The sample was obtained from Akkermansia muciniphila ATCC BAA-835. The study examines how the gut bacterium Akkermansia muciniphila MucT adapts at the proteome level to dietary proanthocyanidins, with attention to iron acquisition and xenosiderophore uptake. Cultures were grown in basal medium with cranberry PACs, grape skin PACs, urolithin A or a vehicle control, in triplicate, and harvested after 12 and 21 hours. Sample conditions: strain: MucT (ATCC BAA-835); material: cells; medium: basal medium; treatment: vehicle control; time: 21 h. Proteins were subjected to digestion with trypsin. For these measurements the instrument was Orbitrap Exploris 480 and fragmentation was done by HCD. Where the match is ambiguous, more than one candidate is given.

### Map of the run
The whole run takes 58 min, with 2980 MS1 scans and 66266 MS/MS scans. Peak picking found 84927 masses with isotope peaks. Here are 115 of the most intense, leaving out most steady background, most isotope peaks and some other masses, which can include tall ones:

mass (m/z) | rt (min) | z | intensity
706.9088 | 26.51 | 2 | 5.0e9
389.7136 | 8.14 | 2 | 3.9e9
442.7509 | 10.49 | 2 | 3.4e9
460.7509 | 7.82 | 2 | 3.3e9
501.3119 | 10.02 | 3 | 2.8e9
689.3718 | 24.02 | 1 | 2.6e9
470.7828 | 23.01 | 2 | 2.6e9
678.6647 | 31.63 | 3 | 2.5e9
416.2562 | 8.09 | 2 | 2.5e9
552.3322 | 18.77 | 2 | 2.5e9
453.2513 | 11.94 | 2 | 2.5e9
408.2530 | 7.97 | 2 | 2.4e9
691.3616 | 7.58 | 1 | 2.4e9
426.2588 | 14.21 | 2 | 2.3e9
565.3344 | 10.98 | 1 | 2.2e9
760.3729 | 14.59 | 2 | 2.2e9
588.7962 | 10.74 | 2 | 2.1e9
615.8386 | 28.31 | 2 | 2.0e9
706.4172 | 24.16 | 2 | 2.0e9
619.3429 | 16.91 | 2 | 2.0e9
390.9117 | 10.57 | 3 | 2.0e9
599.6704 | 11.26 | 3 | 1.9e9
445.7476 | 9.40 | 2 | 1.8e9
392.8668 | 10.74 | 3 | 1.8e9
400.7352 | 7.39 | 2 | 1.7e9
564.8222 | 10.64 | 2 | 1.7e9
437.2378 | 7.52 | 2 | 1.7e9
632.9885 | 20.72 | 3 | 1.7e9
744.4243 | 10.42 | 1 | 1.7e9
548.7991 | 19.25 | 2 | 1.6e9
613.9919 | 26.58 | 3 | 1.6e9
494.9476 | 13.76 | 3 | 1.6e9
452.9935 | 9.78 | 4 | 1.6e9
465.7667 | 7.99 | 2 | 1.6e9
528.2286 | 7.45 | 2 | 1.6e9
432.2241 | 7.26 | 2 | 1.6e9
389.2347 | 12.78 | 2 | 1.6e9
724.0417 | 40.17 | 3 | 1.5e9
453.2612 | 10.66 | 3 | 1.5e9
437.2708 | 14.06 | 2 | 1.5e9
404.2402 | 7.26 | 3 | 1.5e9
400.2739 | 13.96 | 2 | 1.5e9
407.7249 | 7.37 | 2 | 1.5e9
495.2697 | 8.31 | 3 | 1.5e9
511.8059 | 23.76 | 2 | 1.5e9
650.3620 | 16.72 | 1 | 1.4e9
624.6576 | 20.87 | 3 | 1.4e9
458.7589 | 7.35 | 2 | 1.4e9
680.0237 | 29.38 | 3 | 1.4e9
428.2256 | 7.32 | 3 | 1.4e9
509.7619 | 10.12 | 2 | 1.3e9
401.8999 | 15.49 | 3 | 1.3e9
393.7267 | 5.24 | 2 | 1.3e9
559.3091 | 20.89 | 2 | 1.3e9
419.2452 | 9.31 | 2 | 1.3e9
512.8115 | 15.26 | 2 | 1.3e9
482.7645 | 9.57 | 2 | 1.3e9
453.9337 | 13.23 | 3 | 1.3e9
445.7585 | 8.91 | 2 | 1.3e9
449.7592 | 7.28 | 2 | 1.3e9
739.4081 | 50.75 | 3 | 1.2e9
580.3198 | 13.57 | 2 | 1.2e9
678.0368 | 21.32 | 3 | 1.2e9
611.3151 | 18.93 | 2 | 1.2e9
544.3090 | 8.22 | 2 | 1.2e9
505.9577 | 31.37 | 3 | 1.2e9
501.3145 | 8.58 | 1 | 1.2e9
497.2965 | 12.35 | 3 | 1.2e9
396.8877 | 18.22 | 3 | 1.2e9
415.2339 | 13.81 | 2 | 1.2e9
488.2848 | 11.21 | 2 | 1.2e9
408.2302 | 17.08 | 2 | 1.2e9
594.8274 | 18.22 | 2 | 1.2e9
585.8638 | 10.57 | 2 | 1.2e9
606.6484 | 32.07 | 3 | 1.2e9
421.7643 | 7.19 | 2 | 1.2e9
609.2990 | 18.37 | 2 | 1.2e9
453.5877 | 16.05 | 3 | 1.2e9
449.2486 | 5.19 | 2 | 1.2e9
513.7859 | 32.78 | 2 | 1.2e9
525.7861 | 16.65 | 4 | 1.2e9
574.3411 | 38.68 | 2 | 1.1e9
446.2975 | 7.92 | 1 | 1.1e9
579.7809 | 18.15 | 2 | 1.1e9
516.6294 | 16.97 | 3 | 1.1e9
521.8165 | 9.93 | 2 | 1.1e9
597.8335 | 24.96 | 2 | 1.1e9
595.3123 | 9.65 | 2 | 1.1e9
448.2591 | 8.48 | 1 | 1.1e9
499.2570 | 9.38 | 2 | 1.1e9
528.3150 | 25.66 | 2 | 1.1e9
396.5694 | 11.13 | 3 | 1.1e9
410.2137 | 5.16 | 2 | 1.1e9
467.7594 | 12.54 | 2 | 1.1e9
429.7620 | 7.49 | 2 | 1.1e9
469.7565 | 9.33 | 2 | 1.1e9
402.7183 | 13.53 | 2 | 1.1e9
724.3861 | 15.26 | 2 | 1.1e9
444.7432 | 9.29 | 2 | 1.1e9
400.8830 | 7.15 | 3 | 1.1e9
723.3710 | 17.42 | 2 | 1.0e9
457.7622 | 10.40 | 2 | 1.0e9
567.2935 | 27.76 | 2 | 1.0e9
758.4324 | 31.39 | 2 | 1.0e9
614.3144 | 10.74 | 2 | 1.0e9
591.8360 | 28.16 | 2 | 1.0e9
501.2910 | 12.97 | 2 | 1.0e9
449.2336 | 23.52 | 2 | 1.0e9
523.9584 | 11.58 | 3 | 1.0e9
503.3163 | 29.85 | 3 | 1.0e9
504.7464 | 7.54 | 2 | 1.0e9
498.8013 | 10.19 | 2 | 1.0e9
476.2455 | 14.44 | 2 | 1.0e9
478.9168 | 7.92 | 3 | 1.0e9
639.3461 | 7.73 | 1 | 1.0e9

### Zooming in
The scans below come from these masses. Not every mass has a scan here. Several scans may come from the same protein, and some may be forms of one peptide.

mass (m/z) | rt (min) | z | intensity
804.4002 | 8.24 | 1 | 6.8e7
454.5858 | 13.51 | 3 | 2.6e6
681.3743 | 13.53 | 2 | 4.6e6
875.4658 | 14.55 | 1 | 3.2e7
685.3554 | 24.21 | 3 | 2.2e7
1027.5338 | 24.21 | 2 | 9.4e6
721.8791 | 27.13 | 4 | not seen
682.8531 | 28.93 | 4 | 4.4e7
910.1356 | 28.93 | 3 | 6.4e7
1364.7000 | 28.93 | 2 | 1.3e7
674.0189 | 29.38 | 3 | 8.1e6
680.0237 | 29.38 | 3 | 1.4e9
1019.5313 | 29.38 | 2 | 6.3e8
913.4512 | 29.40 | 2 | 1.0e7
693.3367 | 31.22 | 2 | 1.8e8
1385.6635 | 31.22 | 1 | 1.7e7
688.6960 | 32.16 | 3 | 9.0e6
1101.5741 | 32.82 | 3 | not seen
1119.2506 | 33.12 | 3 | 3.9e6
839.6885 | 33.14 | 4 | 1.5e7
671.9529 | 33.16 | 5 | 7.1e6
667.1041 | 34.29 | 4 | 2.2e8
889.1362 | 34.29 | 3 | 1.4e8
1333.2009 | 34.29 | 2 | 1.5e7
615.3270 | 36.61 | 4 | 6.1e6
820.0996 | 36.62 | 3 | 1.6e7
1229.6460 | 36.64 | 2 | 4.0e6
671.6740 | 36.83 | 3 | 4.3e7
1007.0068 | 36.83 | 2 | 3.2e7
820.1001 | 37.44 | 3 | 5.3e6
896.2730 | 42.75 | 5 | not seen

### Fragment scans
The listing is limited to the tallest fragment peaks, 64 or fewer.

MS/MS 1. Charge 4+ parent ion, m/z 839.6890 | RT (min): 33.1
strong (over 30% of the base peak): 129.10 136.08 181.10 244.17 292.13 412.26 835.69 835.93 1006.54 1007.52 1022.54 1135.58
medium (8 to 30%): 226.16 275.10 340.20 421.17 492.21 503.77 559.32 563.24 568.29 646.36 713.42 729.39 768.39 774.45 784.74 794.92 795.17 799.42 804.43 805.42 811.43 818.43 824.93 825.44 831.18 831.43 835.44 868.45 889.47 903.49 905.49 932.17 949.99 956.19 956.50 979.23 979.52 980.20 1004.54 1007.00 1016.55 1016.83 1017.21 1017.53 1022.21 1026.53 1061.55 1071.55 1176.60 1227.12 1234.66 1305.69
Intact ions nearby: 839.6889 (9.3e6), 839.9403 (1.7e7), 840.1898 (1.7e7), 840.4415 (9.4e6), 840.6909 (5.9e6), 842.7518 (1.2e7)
Putative IDs:
1) YQEAAKLVTPNKNYSITEAVETMKSFPAPK - 99%
Fragment assignments: 129.10 = y1-H2O, 136.08 = imm. Y, 226.16 = y2-H2O, 244.17 = y2, 275.10 = b2-NH3, 292.13 = b2, 340.20 = int. PNK, 412.26 = y4, 421.17 = b3, 492.21 = b4, 503.77 = y9++, 559.32 = y5, 563.24 = b5, 568.29 = y10++, 646.36 = y6, 729.39 = b13++, 768.39 = y14++, 774.45 = y7, 784.74 = y21+++, 804.43 = b7, 818.43 = y22+++, 824.93 = y15++, 825.44 = y15++ isotope, 835.44 = parent-NH3++++, 835.69 = parent-NH3++++ isotope, 835.93 = parent-NH3++++ 2nd isotope, 868.45 = y16++, 903.49 = b8, 905.49 = y8, 949.99 = y17++, 1004.54 = b9, 1006.54 = y9, 1007.00 = y18++, 1022.21 = y28+++, 1022.54 = y28+++ isotope, 1061.55 = b19++, 1135.58 = y10, 1176.60 = y21++, 1227.12 = y22++, 1234.66 = y11, 1305.69 = y12

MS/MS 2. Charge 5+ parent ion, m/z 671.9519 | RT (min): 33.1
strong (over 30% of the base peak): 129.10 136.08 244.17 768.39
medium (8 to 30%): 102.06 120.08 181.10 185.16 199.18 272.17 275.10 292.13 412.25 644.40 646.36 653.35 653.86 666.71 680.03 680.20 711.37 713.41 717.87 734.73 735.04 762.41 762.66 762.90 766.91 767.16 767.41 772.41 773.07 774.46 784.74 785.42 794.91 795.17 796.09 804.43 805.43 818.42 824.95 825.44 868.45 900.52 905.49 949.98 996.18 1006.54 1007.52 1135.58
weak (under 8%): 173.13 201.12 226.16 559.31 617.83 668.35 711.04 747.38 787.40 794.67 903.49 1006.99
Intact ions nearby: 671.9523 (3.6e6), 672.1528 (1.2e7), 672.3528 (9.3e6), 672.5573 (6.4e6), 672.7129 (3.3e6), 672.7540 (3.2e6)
Same neutral mass as scan 1, at another charge and at about the same time. Recurring here: that scan's y9, y10, y14++, y16++, y17++, y18++, y21+++ and y22+++.
Putative IDs:
1) YQEAAKLVTPNKNYSITEAVETMKSFPAPK - 99%
Fragment assignments: 102.06 = imm. E, 120.08 = imm. F, 129.10 = y1-H2O, 136.08 = imm. Y, 173.13 = int. VT-CO, 201.12 = int. VT, 226.16 = y2-H2O, 244.17 = y2, 275.10 = b2-NH3, 292.13 = b2, 412.25 = y4, 617.83 = y11++, 646.36 = y6, 653.35 = y12++, 668.35 = parent-H2O^5, 717.87 = y13++, 768.39 = y14++, 784.74 = y21+++, 787.40 = b7-NH3, 804.43 = b7, 818.42 = y22+++, 868.45 = y16++, 903.49 = b8, 905.49 = y8, 949.98 = y17++, 1006.54 = y9, 1006.99 = y18++, 1135.58 = y10

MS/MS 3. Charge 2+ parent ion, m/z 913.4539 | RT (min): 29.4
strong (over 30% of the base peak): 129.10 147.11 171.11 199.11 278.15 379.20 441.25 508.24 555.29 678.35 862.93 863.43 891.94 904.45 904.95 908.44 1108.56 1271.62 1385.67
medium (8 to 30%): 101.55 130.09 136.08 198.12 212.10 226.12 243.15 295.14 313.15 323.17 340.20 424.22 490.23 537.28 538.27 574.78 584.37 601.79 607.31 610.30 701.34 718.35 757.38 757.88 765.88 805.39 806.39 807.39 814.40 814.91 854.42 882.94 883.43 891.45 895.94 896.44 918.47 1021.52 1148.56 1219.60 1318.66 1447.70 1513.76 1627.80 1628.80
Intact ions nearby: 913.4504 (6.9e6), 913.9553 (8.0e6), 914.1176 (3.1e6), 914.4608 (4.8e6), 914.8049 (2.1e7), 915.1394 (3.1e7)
Putative IDs:
1) TPNKNYSITEAVETMK - 99%
Fragment assignments: 129.10 = y1-H2O, 130.09 = y1-NH3, 136.08 = imm. Y, 147.11 = y1, 171.11 = a2, 199.11 = b2, 212.10 = int. PN, 243.15 = int. NK, 278.15 = y2, 295.14 = b3-H2O, 313.15 = b3, 340.20 = int. PNK, 379.20 = y3, 424.22 = b4-NH3, 441.25 = b4, 490.23 = y4-H2O, 508.24 = y4, 537.28 = b5-H2O, 538.27 = b5-NH3, 555.29 = b5, 574.78 = b10++, 601.79 = b11-NH3++, 607.31 = y5, 610.30 = b11++, 678.35 = y6, 718.35 = b6, 757.38 = y13++, 757.88 = y13++ isotope, 765.88 = b14-H2O++, 805.39 = b7, 807.39 = y7, 814.40 = y14++, 814.91 = y14++ isotope, 854.42 = y15-NH3++, 862.93 = y15++, 863.43 = y15++ isotope, 904.45 = parent-H2O++, 904.95 = parent-NH3++, 908.44 = y8, 918.47 = b8, 1021.52 = y9, 1108.56 = y10, 1148.56 = b10, 1219.60 = b11, 1271.62 = y11, 1318.66 = b12, 1385.67 = y12, 1447.70 = b13, 1513.76 = y13, 1627.80 = y14, 1628.80 = y14 isotope

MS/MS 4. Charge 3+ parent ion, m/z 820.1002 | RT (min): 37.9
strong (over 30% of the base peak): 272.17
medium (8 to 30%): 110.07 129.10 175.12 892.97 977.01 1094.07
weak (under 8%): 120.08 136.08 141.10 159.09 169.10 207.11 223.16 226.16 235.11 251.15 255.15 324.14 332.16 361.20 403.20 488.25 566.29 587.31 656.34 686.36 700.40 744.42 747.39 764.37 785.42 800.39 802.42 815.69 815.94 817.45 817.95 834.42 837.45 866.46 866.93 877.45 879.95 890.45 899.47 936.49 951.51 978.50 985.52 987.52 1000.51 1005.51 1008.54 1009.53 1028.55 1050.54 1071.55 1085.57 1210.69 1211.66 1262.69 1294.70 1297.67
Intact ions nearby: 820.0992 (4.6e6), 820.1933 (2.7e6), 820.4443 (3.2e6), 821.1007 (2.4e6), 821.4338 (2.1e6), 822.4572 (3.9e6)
Putative IDs:
1) SFPAPKFDPTVTVSFHLTVDPR - 90%
Fragment assignments: 110.07 = imm. H, 120.08 = imm. F, 141.10 = int. PA-CO, 169.10 = int. PA, 175.12 = y1, 207.11 = a2, 223.16 = int. HL-CO, 226.16 = int. PK, 235.11 = b2, 251.15 = int. HL, 255.15 = y2-NH3, 272.17 = y2, 332.16 = b3, 403.20 = b4, 488.25 = int. PKFD, 587.31 = y5, 656.34 = int. PAPKFD, 700.40 = y6, 802.42 = b15-H2O++, 837.45 = y7, 879.95 = b16++, 890.45 = b8, 936.49 = b17++, 978.50 = b18-NH3++, 1028.55 = y18++, 1071.55 = y9, 1085.57 = b20-NH3++, 1094.07 = b20++

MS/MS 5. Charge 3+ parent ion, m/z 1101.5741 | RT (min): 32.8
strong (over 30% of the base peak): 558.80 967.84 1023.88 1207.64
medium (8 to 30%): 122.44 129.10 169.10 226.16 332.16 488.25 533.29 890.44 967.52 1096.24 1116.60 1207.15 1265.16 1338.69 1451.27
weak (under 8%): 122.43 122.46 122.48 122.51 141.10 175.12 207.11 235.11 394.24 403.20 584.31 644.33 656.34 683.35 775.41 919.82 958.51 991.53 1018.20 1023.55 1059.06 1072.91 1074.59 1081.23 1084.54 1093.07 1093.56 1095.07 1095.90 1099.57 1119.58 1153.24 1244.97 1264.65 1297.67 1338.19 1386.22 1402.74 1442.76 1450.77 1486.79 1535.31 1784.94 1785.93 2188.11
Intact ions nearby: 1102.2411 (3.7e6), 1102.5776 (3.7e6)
Against scan 4, this peptide measures about 844.42 Da heavier. The peaks in common include scan 4's b2, b3, b4, b8 and y1. Shifted by that mass, divided by the ion's charge: scan 4's y2 to 1116.60 (y9 here), y18++ to 1450.77 (y25++ here).
Putative IDs:
1) SFPAPKFDPTVTVSFHLTVDPRKSDQMVR - 90%
Fragment assignments: 175.12 = y1, 207.11 = a2, 235.11 = b2, 332.16 = b3, 394.24 = int. PAPK, 403.20 = b4, 488.25 = int. PKFD, 533.29 = y4, 558.80 = y9++, 584.31 = int. PRKSD, 656.34 = int. PAPKFD, 775.41 = b7, 890.44 = b8, 958.51 = y16++, 1095.90 = parent-NH3+++, 1096.24 = parent-NH3+++ isotope, 1099.57 = y9-NH3, 1116.60 = y9, 1207.15 = y21++, 1264.65 = y22++, 1265.16 = y22++ isotope, 1338.19 = y23++, 1450.77 = y25++

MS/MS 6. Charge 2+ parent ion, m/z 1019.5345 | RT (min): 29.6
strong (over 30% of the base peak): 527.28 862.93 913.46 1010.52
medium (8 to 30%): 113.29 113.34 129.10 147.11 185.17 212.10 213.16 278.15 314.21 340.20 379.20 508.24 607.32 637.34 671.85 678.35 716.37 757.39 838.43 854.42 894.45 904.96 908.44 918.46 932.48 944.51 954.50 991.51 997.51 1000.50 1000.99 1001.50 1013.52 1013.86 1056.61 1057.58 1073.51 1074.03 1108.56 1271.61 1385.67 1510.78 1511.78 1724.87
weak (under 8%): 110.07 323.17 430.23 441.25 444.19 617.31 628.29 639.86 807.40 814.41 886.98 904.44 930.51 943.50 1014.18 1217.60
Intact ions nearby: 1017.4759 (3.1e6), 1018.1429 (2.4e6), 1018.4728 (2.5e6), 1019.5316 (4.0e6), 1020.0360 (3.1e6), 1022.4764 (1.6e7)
Against scan 3, the neutral mass is about 212.16 Da heavier. The two peak together, so the shorter may have broken off the longer in the ion source. Recurring here: that scan's y7, y8, y10, y11, y12, y13++, y14++ and y15++. Shifted by that mass, divided by the ion's charge: that scan's b6 to 930.51 (b8 here), b11++ to 716.37 (b13++ here).
Putative IDs:
1) LVTPNKNYSITEAVETMK - 99%
Fragment assignments: 129.10 = y1-H2O, 147.11 = y1, 185.17 = a2, 212.10 = int. PN, 213.16 = b2, 278.15 = y2, 314.21 = b3, 340.20 = int. PNK, 379.20 = y3, 441.25 = int. TPNK, 508.24 = y4, 607.32 = y5, 617.31 = int. PNKNY, 671.85 = b12-H2O++, 678.35 = y6, 716.37 = b13++, 757.39 = y13++, 807.40 = y7, 814.41 = y14++, 854.42 = y15-NH3++, 862.93 = y15++, 904.44 = y16-H2O++, 904.96 = y16-NH3++, 908.44 = y8, 913.46 = y16++, 930.51 = b8, 1000.50 = b9-NH3, 1010.52 = parent-H2O++, 1108.56 = y10, 1271.61 = y11, 1385.67 = y12, 1724.87 = y15

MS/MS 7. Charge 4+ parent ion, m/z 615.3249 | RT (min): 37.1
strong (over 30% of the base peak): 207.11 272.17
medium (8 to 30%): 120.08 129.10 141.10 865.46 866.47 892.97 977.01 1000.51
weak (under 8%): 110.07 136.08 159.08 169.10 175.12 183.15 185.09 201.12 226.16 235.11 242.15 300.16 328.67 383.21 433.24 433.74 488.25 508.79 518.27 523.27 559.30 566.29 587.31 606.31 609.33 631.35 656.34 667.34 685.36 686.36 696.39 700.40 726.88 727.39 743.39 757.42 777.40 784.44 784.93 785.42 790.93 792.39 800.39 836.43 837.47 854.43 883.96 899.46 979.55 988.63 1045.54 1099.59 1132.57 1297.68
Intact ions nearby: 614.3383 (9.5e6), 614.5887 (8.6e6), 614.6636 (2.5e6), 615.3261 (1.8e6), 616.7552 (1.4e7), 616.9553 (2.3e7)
Same neutral mass as scan 4, in a different charge state. The peaks in common include scan 4's b2, y1, y2, y5, y6 and y7.
Putative IDs:
1) SFPAPKFDPTVTVSFHLTVDPR - 90%
Fragment assignments: 110.07 = imm. H, 120.08 = imm. F, 141.10 = int. PA-CO, 169.10 = int. PA, 175.12 = y1, 201.12 = int. TV, 207.11 = a2, 226.16 = int. PK, 235.11 = b2, 272.17 = y2, 488.25 = int. PKFD, 587.31 = y5, 656.34 = int. PAPKFD, 685.36 = b13-H2O++, 700.40 = y6, 727.39 = y13-H2O++, 784.93 = y14++, 837.47 = y7

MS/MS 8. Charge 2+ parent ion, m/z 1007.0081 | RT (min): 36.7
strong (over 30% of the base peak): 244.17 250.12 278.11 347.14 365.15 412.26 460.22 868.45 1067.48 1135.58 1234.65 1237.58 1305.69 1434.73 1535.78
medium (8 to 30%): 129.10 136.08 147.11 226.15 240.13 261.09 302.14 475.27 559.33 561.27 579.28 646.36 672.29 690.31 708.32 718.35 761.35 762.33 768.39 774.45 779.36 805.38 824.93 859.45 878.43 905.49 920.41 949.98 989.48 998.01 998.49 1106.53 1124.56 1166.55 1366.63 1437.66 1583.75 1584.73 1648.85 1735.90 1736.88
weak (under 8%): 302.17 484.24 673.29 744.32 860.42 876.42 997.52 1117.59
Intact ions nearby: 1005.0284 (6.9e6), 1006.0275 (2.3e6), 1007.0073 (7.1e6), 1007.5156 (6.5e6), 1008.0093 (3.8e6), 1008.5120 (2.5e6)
Relative to scan 2, this peptide measures about 1342.72 Da lighter. Recurring here: scan 2's y2, y4, y6, y8, y10, y14++, y16++ and y17++.
Putative IDs:
1) NYSITEAVETMKSFPAPK - 99%
Fragment assignments: 129.10 = y1-H2O, 136.08 = imm. Y, 147.11 = y1, 226.15 = y2-H2O, 244.17 = y2, 250.12 = a2, 261.09 = b2-NH3, 278.11 = b2, 302.14 = int. TEA, 347.14 = b3-H2O, 365.15 = b3, 412.26 = y4, 460.22 = b4-H2O, 559.33 = y5, 561.27 = b5-H2O, 579.28 = b5, 646.36 = y6, 690.31 = b6-H2O, 708.32 = b6, 761.35 = b7-H2O, 762.33 = b7-NH3, 768.39 = y14++, 774.45 = y7, 779.36 = b7, 824.93 = y15++, 859.45 = y16-H2O++, 860.42 = b8-H2O, 868.45 = y16++, 876.42 = b16-H2O++, 878.43 = b8, 905.49 = y8, 949.98 = y17++, 998.01 = parent-H2O++, 998.49 = parent-NH3++, 1135.58 = y10, 1234.65 = y11, 1305.69 = y12, 1434.73 = y13, 1437.66 = b13-NH3, 1535.78 = y14, 1583.75 = b14-H2O, 1584.73 = b14-NH3, 1648.85 = y15, 1735.90 = y16

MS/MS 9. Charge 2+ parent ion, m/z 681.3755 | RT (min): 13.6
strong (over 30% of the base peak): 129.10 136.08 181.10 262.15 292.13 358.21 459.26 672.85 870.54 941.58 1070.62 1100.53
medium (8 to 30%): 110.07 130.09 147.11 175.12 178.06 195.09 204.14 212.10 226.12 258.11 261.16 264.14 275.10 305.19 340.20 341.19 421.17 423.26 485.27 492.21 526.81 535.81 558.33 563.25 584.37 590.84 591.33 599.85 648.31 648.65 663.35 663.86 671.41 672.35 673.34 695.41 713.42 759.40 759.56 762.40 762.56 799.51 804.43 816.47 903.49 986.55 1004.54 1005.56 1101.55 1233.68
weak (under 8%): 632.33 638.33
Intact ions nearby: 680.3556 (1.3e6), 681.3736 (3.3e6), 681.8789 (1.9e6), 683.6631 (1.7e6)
Relative to scan 2, this peptide measures about 1993.99 Da lighter. Recurring here: scan 2's b2, b7 and b8.
Putative IDs:
1) YQEAAKLVTPNK - 99%
Fragment assignments: 129.10 = y1-H2O, 130.09 = y1-NH3, 136.08 = imm. Y, 147.11 = y1, 212.10 = int. PN, 258.11 = int. QE, 261.16 = y2, 264.14 = a2, 275.10 = b2-NH3, 292.13 = b2, 340.20 = y3-H2O, 341.19 = y3-NH3, 358.21 = y3, 421.17 = b3, 459.26 = y4, 492.21 = b4, 526.81 = y10-H2O++, 535.81 = y10++, 558.33 = y5, 563.25 = b5, 590.84 = y11-H2O++, 591.33 = y11-NH3++, 599.85 = y11++, 671.41 = y6, 672.85 = parent-NH3++, 673.34 = b6-H2O, 799.51 = y7, 804.43 = b7, 870.54 = y8, 903.49 = b8, 941.58 = y9, 986.55 = b9-H2O, 1004.54 = b9, 1070.62 = y10

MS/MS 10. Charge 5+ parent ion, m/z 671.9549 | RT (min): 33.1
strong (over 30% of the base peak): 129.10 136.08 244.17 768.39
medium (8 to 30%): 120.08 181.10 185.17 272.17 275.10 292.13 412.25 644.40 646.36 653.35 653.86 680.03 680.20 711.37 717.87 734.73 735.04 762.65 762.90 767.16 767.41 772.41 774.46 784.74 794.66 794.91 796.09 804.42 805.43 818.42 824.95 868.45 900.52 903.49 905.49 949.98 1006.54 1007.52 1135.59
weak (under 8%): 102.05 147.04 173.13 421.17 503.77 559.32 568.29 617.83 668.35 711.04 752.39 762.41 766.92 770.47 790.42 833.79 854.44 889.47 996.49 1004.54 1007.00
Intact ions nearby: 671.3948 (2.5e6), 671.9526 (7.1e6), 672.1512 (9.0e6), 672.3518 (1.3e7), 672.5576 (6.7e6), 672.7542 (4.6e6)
Same neutral mass as scan 1, in a different charge state and at about the same time. Recurring here: that scan's y10++, y14++, y15++, y16++, y17++, y18++, y21+++ and y22+++.
Putative IDs:
1) YQEAAKLVTPNKNYSITEAVETMKSFPAPK - 99%
Fragment assignments: 102.05 = imm. E, 120.08 = imm. F, 129.10 = y1-H2O, 136.08 = imm. Y, 244.17 = y2, 275.10 = b2-NH3, 292.13 = b2, 412.25 = y4, 421.17 = b3, 503.77 = y9++, 559.32 = y5, 568.29 = y10++, 617.83 = y11++, 646.36 = y6, 653.35 = y12++, 653.86 = y12++ isotope, 668.35 = parent-H2O^5, 717.87 = y13++, 752.39 = y20+++, 768.39 = y14++, 774.46 = y7, 784.74 = y21+++, 804.42 = b7, 818.42 = y22+++, 824.95 = y15++, 854.44 = b15++, 868.45 = y16++, 903.49 = b8, 905.49 = y8, 949.98 = y17++, 1004.54 = b9, 1006.54 = y9, 1007.00 = y18++, 1135.59 = y10

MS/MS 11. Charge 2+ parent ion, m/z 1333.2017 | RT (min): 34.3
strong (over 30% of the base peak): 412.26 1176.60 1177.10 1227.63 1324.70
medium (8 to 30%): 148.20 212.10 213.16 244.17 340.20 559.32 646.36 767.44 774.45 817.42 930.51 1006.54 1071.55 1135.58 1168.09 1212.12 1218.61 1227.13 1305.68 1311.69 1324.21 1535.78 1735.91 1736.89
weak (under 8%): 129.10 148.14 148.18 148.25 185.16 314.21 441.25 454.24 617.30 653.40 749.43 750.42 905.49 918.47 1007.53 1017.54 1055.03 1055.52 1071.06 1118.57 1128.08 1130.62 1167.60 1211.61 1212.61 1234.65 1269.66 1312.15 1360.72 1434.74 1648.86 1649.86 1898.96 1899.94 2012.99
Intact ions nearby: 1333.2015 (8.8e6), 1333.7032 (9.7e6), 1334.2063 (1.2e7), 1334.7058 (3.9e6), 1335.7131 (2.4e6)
Against scan 6, the neutral mass is about 627.33 Da heavier. The peaks in common include scan 6's b2, b3 and b8. Shifted by that mass: that scan's y1 to 774.45 (y7 here), y2 to 905.49 (y8 here), y3 to 1006.54 (y9 here), y4 to 1135.58 (y10 here), y5 to 1234.65 (y11 here).
Putative IDs:
1) LVTPNKNYSITEAVETMKSFPAPK - 99%
Fragment assignments: 129.10 = y1-H2O, 185.16 = a2, 212.10 = int. PN, 213.16 = b2, 244.17 = y2, 314.21 = b3, 340.20 = int. PNK, 412.26 = y4, 441.25 = int. TPNK, 454.24 = int. PNKN, 559.32 = y5, 617.30 = int. PNKNY, 646.36 = y6, 653.40 = b6, 749.43 = b7-H2O, 750.42 = b7-NH3, 767.44 = b7, 774.45 = y7, 905.49 = y8, 930.51 = b8, 1006.54 = y9, 1017.54 = b9, 1071.06 = y19++, 1118.57 = y10-NH3, 1128.08 = y20++, 1130.62 = b10, 1135.58 = y10, 1167.60 = b21-NH3++, 1168.09 = y21-NH3++, 1176.60 = y21++, 1177.10 = y21++ isotope, 1211.61 = b22++, 1212.12 = b22++ isotope, 1218.61 = y22-NH3++, 1227.13 = y22++, 1227.63 = y22++ isotope, 1234.65 = y11, 1305.68 = y12, 1324.21 = parent-H2O++, 1324.70 = parent-NH3++, 1360.72 = b12, 1434.74 = y13, 1535.78 = y14, 1648.86 = y15, 1649.86 = y15 isotope, 1898.96 = y17, 2012.99 = y18

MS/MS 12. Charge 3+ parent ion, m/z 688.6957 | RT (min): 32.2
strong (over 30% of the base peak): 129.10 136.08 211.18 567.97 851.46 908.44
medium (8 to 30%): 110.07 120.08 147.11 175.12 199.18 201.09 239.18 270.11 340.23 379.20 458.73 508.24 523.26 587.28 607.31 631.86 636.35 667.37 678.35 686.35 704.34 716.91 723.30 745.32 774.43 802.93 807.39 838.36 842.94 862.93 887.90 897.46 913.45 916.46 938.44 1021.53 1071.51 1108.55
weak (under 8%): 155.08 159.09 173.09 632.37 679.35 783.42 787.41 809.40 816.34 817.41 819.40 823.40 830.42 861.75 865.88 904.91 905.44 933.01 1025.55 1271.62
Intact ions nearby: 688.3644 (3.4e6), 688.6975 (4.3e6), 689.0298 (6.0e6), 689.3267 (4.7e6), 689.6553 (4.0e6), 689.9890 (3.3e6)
Against scan 6, this peptide measures about 26.01 Da heavier. Recurring here: scan 6's y5, y6, y7, y8, y10, y11, y15++ and y16++. Shifted by that mass: that scan's b2 to 239.18, b3 to 340.23.
Putative IDs:
1) [+26.0157]-LVTPNKNYSITEAVETMK - 85%
Fragment assignments: 129.10 = y1-H2O, 136.08 = imm. Y, 147.11 = y1, 211.18 = a2, 239.18 = b2, 340.23 = b3, 379.20 = y3, 508.24 = y4, 607.31 = y5, 678.35 = y6, 704.34 = int. PNKNYS, 807.39 = y7, 862.93 = y15++, 908.44 = y8, 913.45 = y16++, 1021.53 = y9, 1025.55 = b9-H2O, 1108.55 = y10, 1271.62 = y11

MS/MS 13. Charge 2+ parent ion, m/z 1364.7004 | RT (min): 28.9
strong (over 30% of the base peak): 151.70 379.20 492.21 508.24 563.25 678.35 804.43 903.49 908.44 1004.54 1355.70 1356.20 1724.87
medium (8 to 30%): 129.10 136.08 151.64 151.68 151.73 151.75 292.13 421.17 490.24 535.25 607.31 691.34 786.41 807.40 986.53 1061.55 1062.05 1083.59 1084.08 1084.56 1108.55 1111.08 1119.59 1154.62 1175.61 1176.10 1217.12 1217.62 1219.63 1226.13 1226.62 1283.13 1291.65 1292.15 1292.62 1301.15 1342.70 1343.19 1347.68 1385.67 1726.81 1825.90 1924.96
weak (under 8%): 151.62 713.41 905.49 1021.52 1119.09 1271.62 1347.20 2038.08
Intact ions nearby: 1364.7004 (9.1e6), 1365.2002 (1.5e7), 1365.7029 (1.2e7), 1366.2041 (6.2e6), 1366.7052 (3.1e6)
Relative to scan 2, the neutral mass is about 627.34 Da lighter. The peaks in common include that scan's b2, b7 and b8. Moved by the same mass: that scan's y9 to 379.20 (y3 here), y10 to 508.24 (y4 here).
Putative IDs:
1) YQEAAKLVTPNKNYSITEAVETMK - 99%
Fragment assignments: 129.10 = y1-H2O, 136.08 = imm. Y, 292.13 = b2, 379.20 = y3, 421.17 = b3, 490.24 = y4-H2O, 492.21 = b4, 508.24 = y4, 535.25 = a5, 563.25 = b5, 607.31 = y5, 678.35 = y6, 691.34 = b6, 786.41 = b7-H2O, 804.43 = b7, 807.40 = y7, 903.49 = b8, 908.44 = y8, 986.53 = b9-H2O, 1004.54 = b9, 1021.52 = y9, 1061.55 = b19++, 1062.05 = b19++ isotope, 1084.56 = b10-NH3, 1108.55 = y10, 1111.08 = b20++, 1119.09 = y20++, 1119.59 = y20++ isotope, 1154.62 = y21++, 1175.61 = b21++, 1176.10 = b21++ isotope, 1217.12 = b22-H2O++, 1217.62 = b22-NH3++, 1226.13 = b22++, 1226.62 = b22++ isotope, 1271.62 = y11, 1283.13 = b23-NH3++, 1291.65 = b23++, 1292.15 = b23++ isotope, 1355.70 = parent-H2O++, 1356.20 = parent-H2O++ isotope, 1385.67 = y12, 1724.87 = y15, 1825.90 = y16, 1924.96 = y17

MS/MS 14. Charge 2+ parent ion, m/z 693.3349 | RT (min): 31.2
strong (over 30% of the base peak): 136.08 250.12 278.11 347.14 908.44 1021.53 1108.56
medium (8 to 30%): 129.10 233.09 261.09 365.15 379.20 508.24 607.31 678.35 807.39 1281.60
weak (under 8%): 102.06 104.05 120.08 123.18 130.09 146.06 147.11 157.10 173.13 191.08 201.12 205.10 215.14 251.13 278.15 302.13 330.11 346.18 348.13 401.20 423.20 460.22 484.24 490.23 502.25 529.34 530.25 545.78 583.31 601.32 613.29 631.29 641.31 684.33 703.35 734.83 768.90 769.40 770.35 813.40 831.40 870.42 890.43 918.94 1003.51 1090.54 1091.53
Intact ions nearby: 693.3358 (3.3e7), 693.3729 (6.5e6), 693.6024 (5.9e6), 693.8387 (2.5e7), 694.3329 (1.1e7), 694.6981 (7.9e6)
Compared with scan 3, the neutral mass is about 440.24 Da lighter. Recurring here: that scan's y3, y4, y5, y6, y7, y8, y9 and y10. Moved by the same mass: that scan's b6 to 278.11 (b2 here), b7 to 365.15 (b3 here).
Putative IDs:
1) NYSITEAVETMK - 99%
Fragment assignments: 102.06 = imm. E, 104.05 = imm. M, 129.10 = y1-H2O, 130.09 = y1-NH3, 136.08 = imm. Y, 147.11 = y1, 173.13 = int. SI-CO, 201.12 = int. SI, 215.14 = int. IT, 250.12 = a2, 261.09 = b2-NH3, 278.11 = b2, 278.15 = y2, 302.13 = int. TEA, 347.14 = b3-H2O, 365.15 = b3, 379.20 = y3, 401.20 = int. TEAV, 460.22 = b4-H2O, 490.23 = y4-H2O, 508.24 = y4, 545.78 = y10-H2O++, 607.31 = y5, 678.35 = y6, 684.33 = parent-H2O++, 807.39 = y7, 890.43 = y8-H2O, 908.44 = y8, 1003.51 = y9-H2O, 1021.53 = y9, 1090.54 = y10-H2O, 1091.53 = y10-NH3, 1108.56 = y10

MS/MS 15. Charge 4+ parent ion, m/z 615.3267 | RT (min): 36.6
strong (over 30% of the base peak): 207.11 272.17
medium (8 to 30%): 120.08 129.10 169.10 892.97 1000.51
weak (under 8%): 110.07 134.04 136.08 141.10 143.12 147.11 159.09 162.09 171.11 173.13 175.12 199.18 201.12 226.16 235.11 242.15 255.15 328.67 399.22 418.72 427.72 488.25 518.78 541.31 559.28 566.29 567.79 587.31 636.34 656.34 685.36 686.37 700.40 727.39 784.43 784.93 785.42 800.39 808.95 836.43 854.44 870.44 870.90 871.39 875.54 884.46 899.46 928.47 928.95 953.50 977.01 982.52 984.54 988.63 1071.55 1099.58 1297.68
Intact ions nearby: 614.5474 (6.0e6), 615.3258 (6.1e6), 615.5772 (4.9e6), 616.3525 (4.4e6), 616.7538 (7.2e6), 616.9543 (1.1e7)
The same neutral mass as scan 4, at another charge. The peaks in common include scan 4's b2, y1, y2, y5 and y6.
Putative IDs:
1) SFPAPKFDPTVTVSFHLTVDPR - 90%
Fragment assignments: 110.07 = imm. H, 120.08 = imm. F, 141.10 = int. PA-CO, 169.10 = int. PA, 173.13 = int. TV-CO, 175.12 = y1, 201.12 = int. TV, 207.11 = a2, 226.16 = int. PK, 235.11 = b2, 255.15 = y2-NH3, 272.17 = y2, 399.22 = int. PTVT, 488.25 = int. PKFD, 541.31 = int. PAPKF, 587.31 = y5, 636.34 = y11++, 656.34 = int. PAPKFD, 685.36 = b13-H2O++, 700.40 = y6, 727.39 = y13-H2O++, 784.93 = y14++, 785.42 = y14++ isotope

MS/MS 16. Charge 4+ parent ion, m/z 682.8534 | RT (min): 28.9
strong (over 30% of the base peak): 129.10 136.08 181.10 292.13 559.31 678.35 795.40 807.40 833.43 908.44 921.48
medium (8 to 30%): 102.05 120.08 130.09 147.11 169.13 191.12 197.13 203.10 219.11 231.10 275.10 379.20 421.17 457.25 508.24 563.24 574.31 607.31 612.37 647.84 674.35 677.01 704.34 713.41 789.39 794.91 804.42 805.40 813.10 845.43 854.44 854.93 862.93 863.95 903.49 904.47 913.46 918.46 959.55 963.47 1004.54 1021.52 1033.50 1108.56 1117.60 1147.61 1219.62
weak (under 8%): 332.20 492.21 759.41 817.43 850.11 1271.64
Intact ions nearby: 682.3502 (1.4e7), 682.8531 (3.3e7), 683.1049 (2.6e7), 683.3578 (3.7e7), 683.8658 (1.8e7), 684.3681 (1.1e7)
Same neutral mass as scan 13, at another charge and at about the same time. Recurring here: scan 13's y3, y4, y5, y6, y7, y8, y9 and y10.
Putative IDs:
1) YQEAAKLVTPNKNYSITEAVETMK - 99%
Fragment assignments: 102.05 = imm. E, 129.10 = y1-H2O, 130.09 = y1-NH3, 136.08 = imm. Y, 147.11 = y1, 181.10 = y3-H2O++, 203.10 = int. TE-CO, 231.10 = int. TE, 275.10 = b2-NH3, 292.13 = b2, 379.20 = y3, 421.17 = b3, 492.21 = b4, 508.24 = y4, 563.24 = b5, 607.31 = y5, 678.35 = y6, 704.34 = int. PNKNYS, 804.42 = b7, 805.40 = y14-H2O++, 807.40 = y7, 813.10 = y22+++, 845.43 = b15-H2O++, 854.44 = b15++, 862.93 = y15++, 903.49 = b8, 908.44 = y8, 913.46 = y16++, 1004.54 = b9, 1021.52 = y9, 1108.56 = y10

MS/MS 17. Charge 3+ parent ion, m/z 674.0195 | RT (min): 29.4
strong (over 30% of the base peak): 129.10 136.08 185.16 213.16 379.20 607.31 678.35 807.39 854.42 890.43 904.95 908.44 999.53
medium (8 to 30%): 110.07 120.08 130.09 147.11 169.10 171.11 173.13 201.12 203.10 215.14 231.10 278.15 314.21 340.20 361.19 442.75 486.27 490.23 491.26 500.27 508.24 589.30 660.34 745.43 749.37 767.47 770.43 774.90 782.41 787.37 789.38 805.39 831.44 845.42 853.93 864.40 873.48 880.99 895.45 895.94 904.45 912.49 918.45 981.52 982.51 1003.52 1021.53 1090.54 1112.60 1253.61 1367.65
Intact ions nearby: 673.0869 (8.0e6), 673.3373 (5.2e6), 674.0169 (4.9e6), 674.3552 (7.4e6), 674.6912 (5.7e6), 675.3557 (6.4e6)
Putative IDs: not identified

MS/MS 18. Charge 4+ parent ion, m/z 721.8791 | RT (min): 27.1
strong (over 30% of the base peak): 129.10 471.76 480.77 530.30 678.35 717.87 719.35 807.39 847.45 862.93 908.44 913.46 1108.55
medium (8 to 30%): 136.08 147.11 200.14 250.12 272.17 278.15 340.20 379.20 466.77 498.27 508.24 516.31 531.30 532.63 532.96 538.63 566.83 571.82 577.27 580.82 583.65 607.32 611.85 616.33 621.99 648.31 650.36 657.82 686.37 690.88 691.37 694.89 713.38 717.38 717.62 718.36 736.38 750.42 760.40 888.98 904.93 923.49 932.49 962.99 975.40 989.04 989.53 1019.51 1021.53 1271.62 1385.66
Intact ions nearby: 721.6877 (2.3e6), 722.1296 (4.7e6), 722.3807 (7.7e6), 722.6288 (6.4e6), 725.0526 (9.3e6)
Against scan 13, the neutral mass is about 156.10 Da heavier. Shared peaks include that scan's y5, y6, y7, y8, y9, y10, y11 and y12. Shifted by that mass: scan 13's b3 to 577.27 (b4 here), b4 to 648.31 (b5 here), b5 to 719.35 (b6 here), b6 to 847.45 (b7 here).
Putative IDs:
1) RYQEAAKLVTPNKNYSITEAVETMK - 99%
Fragment assignments: 129.10 = y1-H2O, 136.08 = imm. Y, 147.11 = y1, 200.14 = int. AK, 278.15 = y2, 340.20 = int. PNK, 379.20 = y3, 471.76 = b8-H2O++, 480.77 = b8++, 508.24 = y4, 530.30 = b9++, 538.63 = b14+++, 571.82 = b10-H2O++, 577.27 = b4, 580.82 = b10++, 607.32 = y5, 621.99 = b16+++, 648.31 = b5, 678.35 = y6, 686.37 = b12++, 717.38 = parent-H2O++++, 717.62 = parent-NH3++++, 717.87 = parent-NH3++++ isotope, 719.35 = b6, 736.38 = b19+++, 750.42 = b13++, 807.39 = y7, 847.45 = b7, 862.93 = y15++, 888.98 = b15++, 904.93 = y16-NH3++, 908.44 = y8, 913.46 = y16++, 923.49 = b16-H2O++, 932.49 = b16++, 962.99 = y17++, 989.04 = b17++, 1021.53 = y9, 1108.55 = y10, 1271.62 = y11, 1385.66 = y12

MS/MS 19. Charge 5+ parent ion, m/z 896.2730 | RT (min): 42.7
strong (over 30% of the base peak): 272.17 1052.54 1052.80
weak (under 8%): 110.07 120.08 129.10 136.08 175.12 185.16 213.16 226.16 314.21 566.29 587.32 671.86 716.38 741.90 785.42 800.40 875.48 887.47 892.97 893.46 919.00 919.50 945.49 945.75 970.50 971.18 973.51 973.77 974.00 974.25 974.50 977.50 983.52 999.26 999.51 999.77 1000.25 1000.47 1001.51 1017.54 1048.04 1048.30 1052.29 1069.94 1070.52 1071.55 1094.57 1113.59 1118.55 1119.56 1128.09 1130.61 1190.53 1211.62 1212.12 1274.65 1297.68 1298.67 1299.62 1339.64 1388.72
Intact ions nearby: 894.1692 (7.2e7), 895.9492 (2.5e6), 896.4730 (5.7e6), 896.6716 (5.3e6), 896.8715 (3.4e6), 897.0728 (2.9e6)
Compared with scan 11, the neutral mass is about 1811.94 Da heavier. The peaks in common include scan 11's b2, b3, b9, b10 and b22++.
Putative IDs:
1) LVTPNKNYSITEAVETMKSFPAPKFDPTVTVSFHLTVDPR - 90%
Fragment assignments: 110.07 = imm. H, 120.08 = imm. F, 136.08 = imm. Y, 175.12 = y1, 185.16 = a2, 213.16 = b2, 226.16 = int. PK, 272.17 = y2, 314.21 = b3, 587.32 = y5, 671.86 = b12-H2O++, 716.38 = b13++, 970.50 = b26+++, 999.51 = b9-H2O, 1001.51 = b18-H2O++, 1017.54 = b9, 1071.55 = y9, 1113.59 = b10-NH3, 1130.61 = b10, 1211.62 = b22++, 1212.12 = b22++ isotope, 1297.68 = b35+++, 1388.72 = y37+++

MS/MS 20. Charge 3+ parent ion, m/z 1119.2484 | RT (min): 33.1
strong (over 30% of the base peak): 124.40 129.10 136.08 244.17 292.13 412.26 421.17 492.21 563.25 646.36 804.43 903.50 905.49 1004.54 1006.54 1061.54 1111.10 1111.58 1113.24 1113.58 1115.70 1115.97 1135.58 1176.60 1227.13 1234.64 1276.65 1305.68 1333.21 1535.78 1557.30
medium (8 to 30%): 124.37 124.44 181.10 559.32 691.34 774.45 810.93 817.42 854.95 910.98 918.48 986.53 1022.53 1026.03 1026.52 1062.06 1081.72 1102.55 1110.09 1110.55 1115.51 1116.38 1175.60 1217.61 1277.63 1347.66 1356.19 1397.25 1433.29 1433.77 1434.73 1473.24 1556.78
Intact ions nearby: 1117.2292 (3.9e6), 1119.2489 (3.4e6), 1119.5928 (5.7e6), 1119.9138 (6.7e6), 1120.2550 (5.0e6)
The same neutral mass as scan 2, in a different charge state and at about the same time. Shared peaks include that scan's b7, b8, y2, y4, y6, y8, y9 and y10.
Putative IDs:
1) YQEAAKLVTPNKNYSITEAVETMKSFPAPK - 99%
Fragment assignments: 129.10 = y1-H2O, 136.08 = imm. Y, 244.17 = y2, 292.13 = b2, 412.26 = y4, 421.17 = b3, 492.21 = b4, 559.32 = y5, 563.25 = b5, 646.36 = y6, 691.34 = b6, 774.45 = y7, 804.43 = b7, 810.93 = b14++, 903.50 = b8, 905.49 = y8, 910.98 = b16++, 986.53 = b9-H2O, 1004.54 = b9, 1006.54 = y9, 1026.03 = b18++, 1061.54 = b19++, 1062.06 = y19-H2O++, 1102.55 = b20-NH3++, 1113.24 = parent-H2O+++, 1113.58 = parent-NH3+++, 1135.58 = y10, 1175.60 = b21++, 1176.60 = y21++, 1217.61 = y11-NH3, 1227.13 = y22++, 1234.64 = y11, 1276.65 = y23++, 1305.68 = y12, 1333.21 = y24++, 1397.25 = y25++, 1434.73 = y13, 1535.78 = y14, 1556.78 = b28++

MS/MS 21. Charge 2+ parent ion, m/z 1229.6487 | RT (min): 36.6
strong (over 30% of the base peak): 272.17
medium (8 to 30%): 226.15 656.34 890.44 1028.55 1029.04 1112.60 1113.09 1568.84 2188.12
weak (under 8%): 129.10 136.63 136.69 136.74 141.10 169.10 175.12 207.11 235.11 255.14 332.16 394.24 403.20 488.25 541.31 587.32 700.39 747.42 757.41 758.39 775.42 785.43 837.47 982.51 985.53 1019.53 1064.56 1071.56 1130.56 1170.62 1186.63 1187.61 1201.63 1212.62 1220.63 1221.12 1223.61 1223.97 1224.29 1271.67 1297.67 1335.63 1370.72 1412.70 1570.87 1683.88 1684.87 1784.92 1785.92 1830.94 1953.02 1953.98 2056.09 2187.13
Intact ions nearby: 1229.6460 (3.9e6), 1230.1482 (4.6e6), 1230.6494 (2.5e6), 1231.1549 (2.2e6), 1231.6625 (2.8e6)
Same neutral mass as scan 4, at another charge. Shared peaks include that scan's b8, y1, y2, y5, y6, y7, y9 and y18++.
Putative IDs:
1) SFPAPKFDPTVTVSFHLTVDPR - 98%
Fragment assignments: 141.10 = int. PA-CO, 169.10 = int. PA, 175.12 = y1, 207.11 = a2, 226.15 = int. PK, 235.11 = b2, 255.14 = y2-NH3, 272.17 = y2, 332.16 = b3, 394.24 = int. PAPK, 403.20 = b4, 488.25 = int. PKFD, 541.31 = int. PAPKF, 587.32 = y5, 656.34 = int. PAPKFD, 700.39 = y6, 747.42 = a7, 757.41 = b7-H2O, 758.39 = b7-NH3, 775.42 = b7, 837.47 = y7, 890.44 = b8, 1019.53 = y18-H2O++, 1028.55 = y18++, 1071.56 = y9, 1112.60 = y20++, 1170.62 = y10, 1187.61 = b11, 1220.63 = parent-H2O++, 1221.12 = parent-NH3++, 1271.67 = y11, 1370.72 = y12, 1568.84 = y14, 1683.88 = y15, 1684.87 = y15 isotope, 1830.94 = y16, 2056.09 = y18, 2187.13 = b20

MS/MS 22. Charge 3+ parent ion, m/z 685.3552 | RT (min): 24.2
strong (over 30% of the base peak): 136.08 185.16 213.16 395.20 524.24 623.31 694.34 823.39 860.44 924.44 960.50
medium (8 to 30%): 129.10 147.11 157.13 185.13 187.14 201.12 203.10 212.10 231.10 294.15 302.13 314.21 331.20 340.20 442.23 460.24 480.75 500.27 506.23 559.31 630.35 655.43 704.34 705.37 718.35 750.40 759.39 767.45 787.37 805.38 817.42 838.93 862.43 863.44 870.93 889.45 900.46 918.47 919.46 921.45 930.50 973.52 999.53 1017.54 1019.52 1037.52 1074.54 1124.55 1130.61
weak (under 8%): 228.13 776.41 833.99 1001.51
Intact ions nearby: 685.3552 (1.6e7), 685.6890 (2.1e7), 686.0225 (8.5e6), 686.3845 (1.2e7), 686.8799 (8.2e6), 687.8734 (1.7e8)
Compared with scan 6, the neutral mass is about 15.99 Da heavier. Recurring here: scan 6's b2, b3, b8 and y1. Shifted by that mass: scan 6's y2 to 294.15, y3 to 395.20, y4 to 524.24, y5 to 623.31, y6 to 694.34.
Putative IDs:
1) LVTPNKNYSITEAVETM[+15.9949]K - 99%
Fragment assignments: 129.10 = y1-H2O, 136.08 = imm. Y, 147.11 = y1, 185.16 = a2, 201.12 = int. VT, 203.10 = int. TE-CO, 212.10 = int. PN, 213.16 = b2, 231.10 = int. TE, 294.15 = y2, 302.13 = int. TEA, 314.21 = b3, 331.20 = y3-CH4SO, 340.20 = int. PNK, 395.20 = y3, 460.24 = y4-CH4SO, 500.27 = b9-H2O++, 506.23 = y4-H2O, 524.24 = y4, 559.31 = y5-CH4SO, 623.31 = y5, 630.35 = y6-CH4SO, 694.34 = y6, 704.34 = int. PNKNYS, 759.39 = y7-CH4SO, 767.45 = b7, 805.38 = y7-H2O, 823.39 = y7, 860.44 = y8-CH4SO, 870.93 = y15++, 889.45 = y16-CH4SO++, 921.45 = y16++, 924.44 = y8, 930.50 = b8, 973.52 = y9-CH4SO, 999.53 = b9-H2O, 1017.54 = b9, 1037.52 = y9, 1124.55 = y10, 1130.61 = b10

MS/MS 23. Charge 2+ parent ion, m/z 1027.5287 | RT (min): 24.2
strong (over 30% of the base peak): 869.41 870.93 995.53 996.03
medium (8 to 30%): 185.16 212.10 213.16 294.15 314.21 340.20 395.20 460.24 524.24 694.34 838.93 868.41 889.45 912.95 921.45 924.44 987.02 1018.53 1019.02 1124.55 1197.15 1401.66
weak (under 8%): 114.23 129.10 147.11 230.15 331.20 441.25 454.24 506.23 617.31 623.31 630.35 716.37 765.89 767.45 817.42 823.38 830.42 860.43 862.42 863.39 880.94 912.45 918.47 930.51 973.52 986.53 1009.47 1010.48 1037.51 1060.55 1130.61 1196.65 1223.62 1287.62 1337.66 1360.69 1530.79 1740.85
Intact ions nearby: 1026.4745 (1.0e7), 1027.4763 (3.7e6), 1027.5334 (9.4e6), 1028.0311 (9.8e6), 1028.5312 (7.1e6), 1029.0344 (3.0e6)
Same neutral mass as scan 22, in a different charge state and at about the same time. Shared peaks include scan 22's y5, y6, y7, y8, y9, y10, y15++ and y16++.
Putative IDs:
1) LVTPNKNYSITEAVETM[+15.9949]K - 99%
Fragment assignments: 129.10 = y1-H2O, 147.11 = y1, 185.16 = a2, 212.10 = int. PN, 213.16 = b2, 230.15 = y2-CH4SO, 294.15 = y2, 314.21 = b3, 340.20 = int. PNK, 395.20 = y3, 441.25 = int. TPNK, 454.24 = int. PNKN, 460.24 = y4-CH4SO, 506.23 = y4-H2O, 524.24 = y4, 617.31 = int. PNKNY, 623.31 = y5, 694.34 = y6, 716.37 = b13++, 767.45 = b7, 823.38 = y7, 830.42 = b15++, 838.93 = y15-CH4SO++, 860.43 = y8-CH4SO, 862.42 = y15-NH3++, 870.93 = y15++, 889.45 = y16-CH4SO++, 912.45 = y16-H2O++, 912.95 = y16-NH3++, 921.45 = y16++, 924.44 = y8, 930.51 = b8, 973.52 = y9-CH4SO, 995.53 = parent-CH4SO++, 996.03 = parent-CH4SO++ isotope, 1018.53 = parent-H2O++, 1019.02 = parent-NH3++, 1037.51 = y9, 1060.55 = y10-CH4SO, 1124.55 = y10, 1130.61 = b10, 1223.62 = y11-CH4SO, 1287.62 = y11, 1337.66 = y12-CH4SO, 1401.66 = y12, 1740.85 = y15

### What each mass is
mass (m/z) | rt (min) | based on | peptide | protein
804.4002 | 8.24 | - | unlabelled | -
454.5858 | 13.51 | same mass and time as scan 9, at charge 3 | YQEAAKLVTPNK | rplA
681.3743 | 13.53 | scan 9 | YQEAAKLVTPNK | rplA
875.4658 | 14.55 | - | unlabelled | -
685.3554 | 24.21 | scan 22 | LVTPNKNYSITEAVETM[+15.9949]K | rplA
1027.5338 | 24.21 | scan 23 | LVTPNKNYSITEAVETM[+15.9949]K | rplA
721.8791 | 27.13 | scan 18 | RYQEAAKLVTPNKNYSITEAVETMK | rplA
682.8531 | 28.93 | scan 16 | YQEAAKLVTPNKNYSITEAVETMK | rplA
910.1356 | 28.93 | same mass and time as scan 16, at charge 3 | YQEAAKLVTPNKNYSITEAVETMK | rplA
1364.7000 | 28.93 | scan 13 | YQEAAKLVTPNKNYSITEAVETMK | rplA
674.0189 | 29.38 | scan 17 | unlabelled | -
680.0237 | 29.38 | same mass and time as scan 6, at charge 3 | LVTPNKNYSITEAVETMK | rplA
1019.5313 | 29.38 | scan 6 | LVTPNKNYSITEAVETMK | rplA
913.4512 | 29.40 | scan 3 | TPNKNYSITEAVETMK | rplA
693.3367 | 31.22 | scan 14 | NYSITEAVETMK | rplA
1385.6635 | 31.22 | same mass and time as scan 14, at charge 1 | NYSITEAVETMK | rplA
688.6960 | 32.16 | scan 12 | [+26.0157]-LVTPNKNYSITEAVETMK | rplA
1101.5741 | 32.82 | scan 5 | SFPAPKFDPTVTVSFHLTVDPRKSDQMVR | rplA
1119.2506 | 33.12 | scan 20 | YQEAAKLVTPNKNYSITEAVETMKSFPAPK | rplA
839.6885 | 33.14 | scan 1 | YQEAAKLVTPNKNYSITEAVETMKSFPAPK | rplA
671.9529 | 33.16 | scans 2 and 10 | YQEAAKLVTPNKNYSITEAVETMKSFPAPK | rplA
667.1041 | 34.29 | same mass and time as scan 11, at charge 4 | LVTPNKNYSITEAVETMKSFPAPK | rplA
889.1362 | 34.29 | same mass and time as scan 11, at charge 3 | LVTPNKNYSITEAVETMKSFPAPK | rplA
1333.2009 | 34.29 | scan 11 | LVTPNKNYSITEAVETMKSFPAPK | rplA
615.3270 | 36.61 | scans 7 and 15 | SFPAPKFDPTVTVSFHLTVDPR | rplA
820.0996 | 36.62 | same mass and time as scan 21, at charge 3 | SFPAPKFDPTVTVSFHLTVDPR | rplA
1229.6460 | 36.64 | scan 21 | SFPAPKFDPTVTVSFHLTVDPR | rplA
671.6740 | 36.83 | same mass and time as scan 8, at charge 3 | NYSITEAVETMKSFPAPK | rplA
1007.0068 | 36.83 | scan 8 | NYSITEAVETMKSFPAPK | rplA
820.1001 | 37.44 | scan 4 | SFPAPKFDPTVTVSFHLTVDPR | rplA
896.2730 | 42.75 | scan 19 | LVTPNKNYSITEAVETMKSFPAPKFDPTVTVSFHLTVDPR | rplA

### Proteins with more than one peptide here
- Scans 1, 2, 3, 4, 5, 6, 7, 8, 9, 10, 11, 12, 13, 14, 15, 16, 18, 19, 20, 21, 22 and 23: 12 peptides of Large ribosomal subunit protein uL1 (rplA, B2UQY5). These scans cover residues 8-61 of its 233 residues.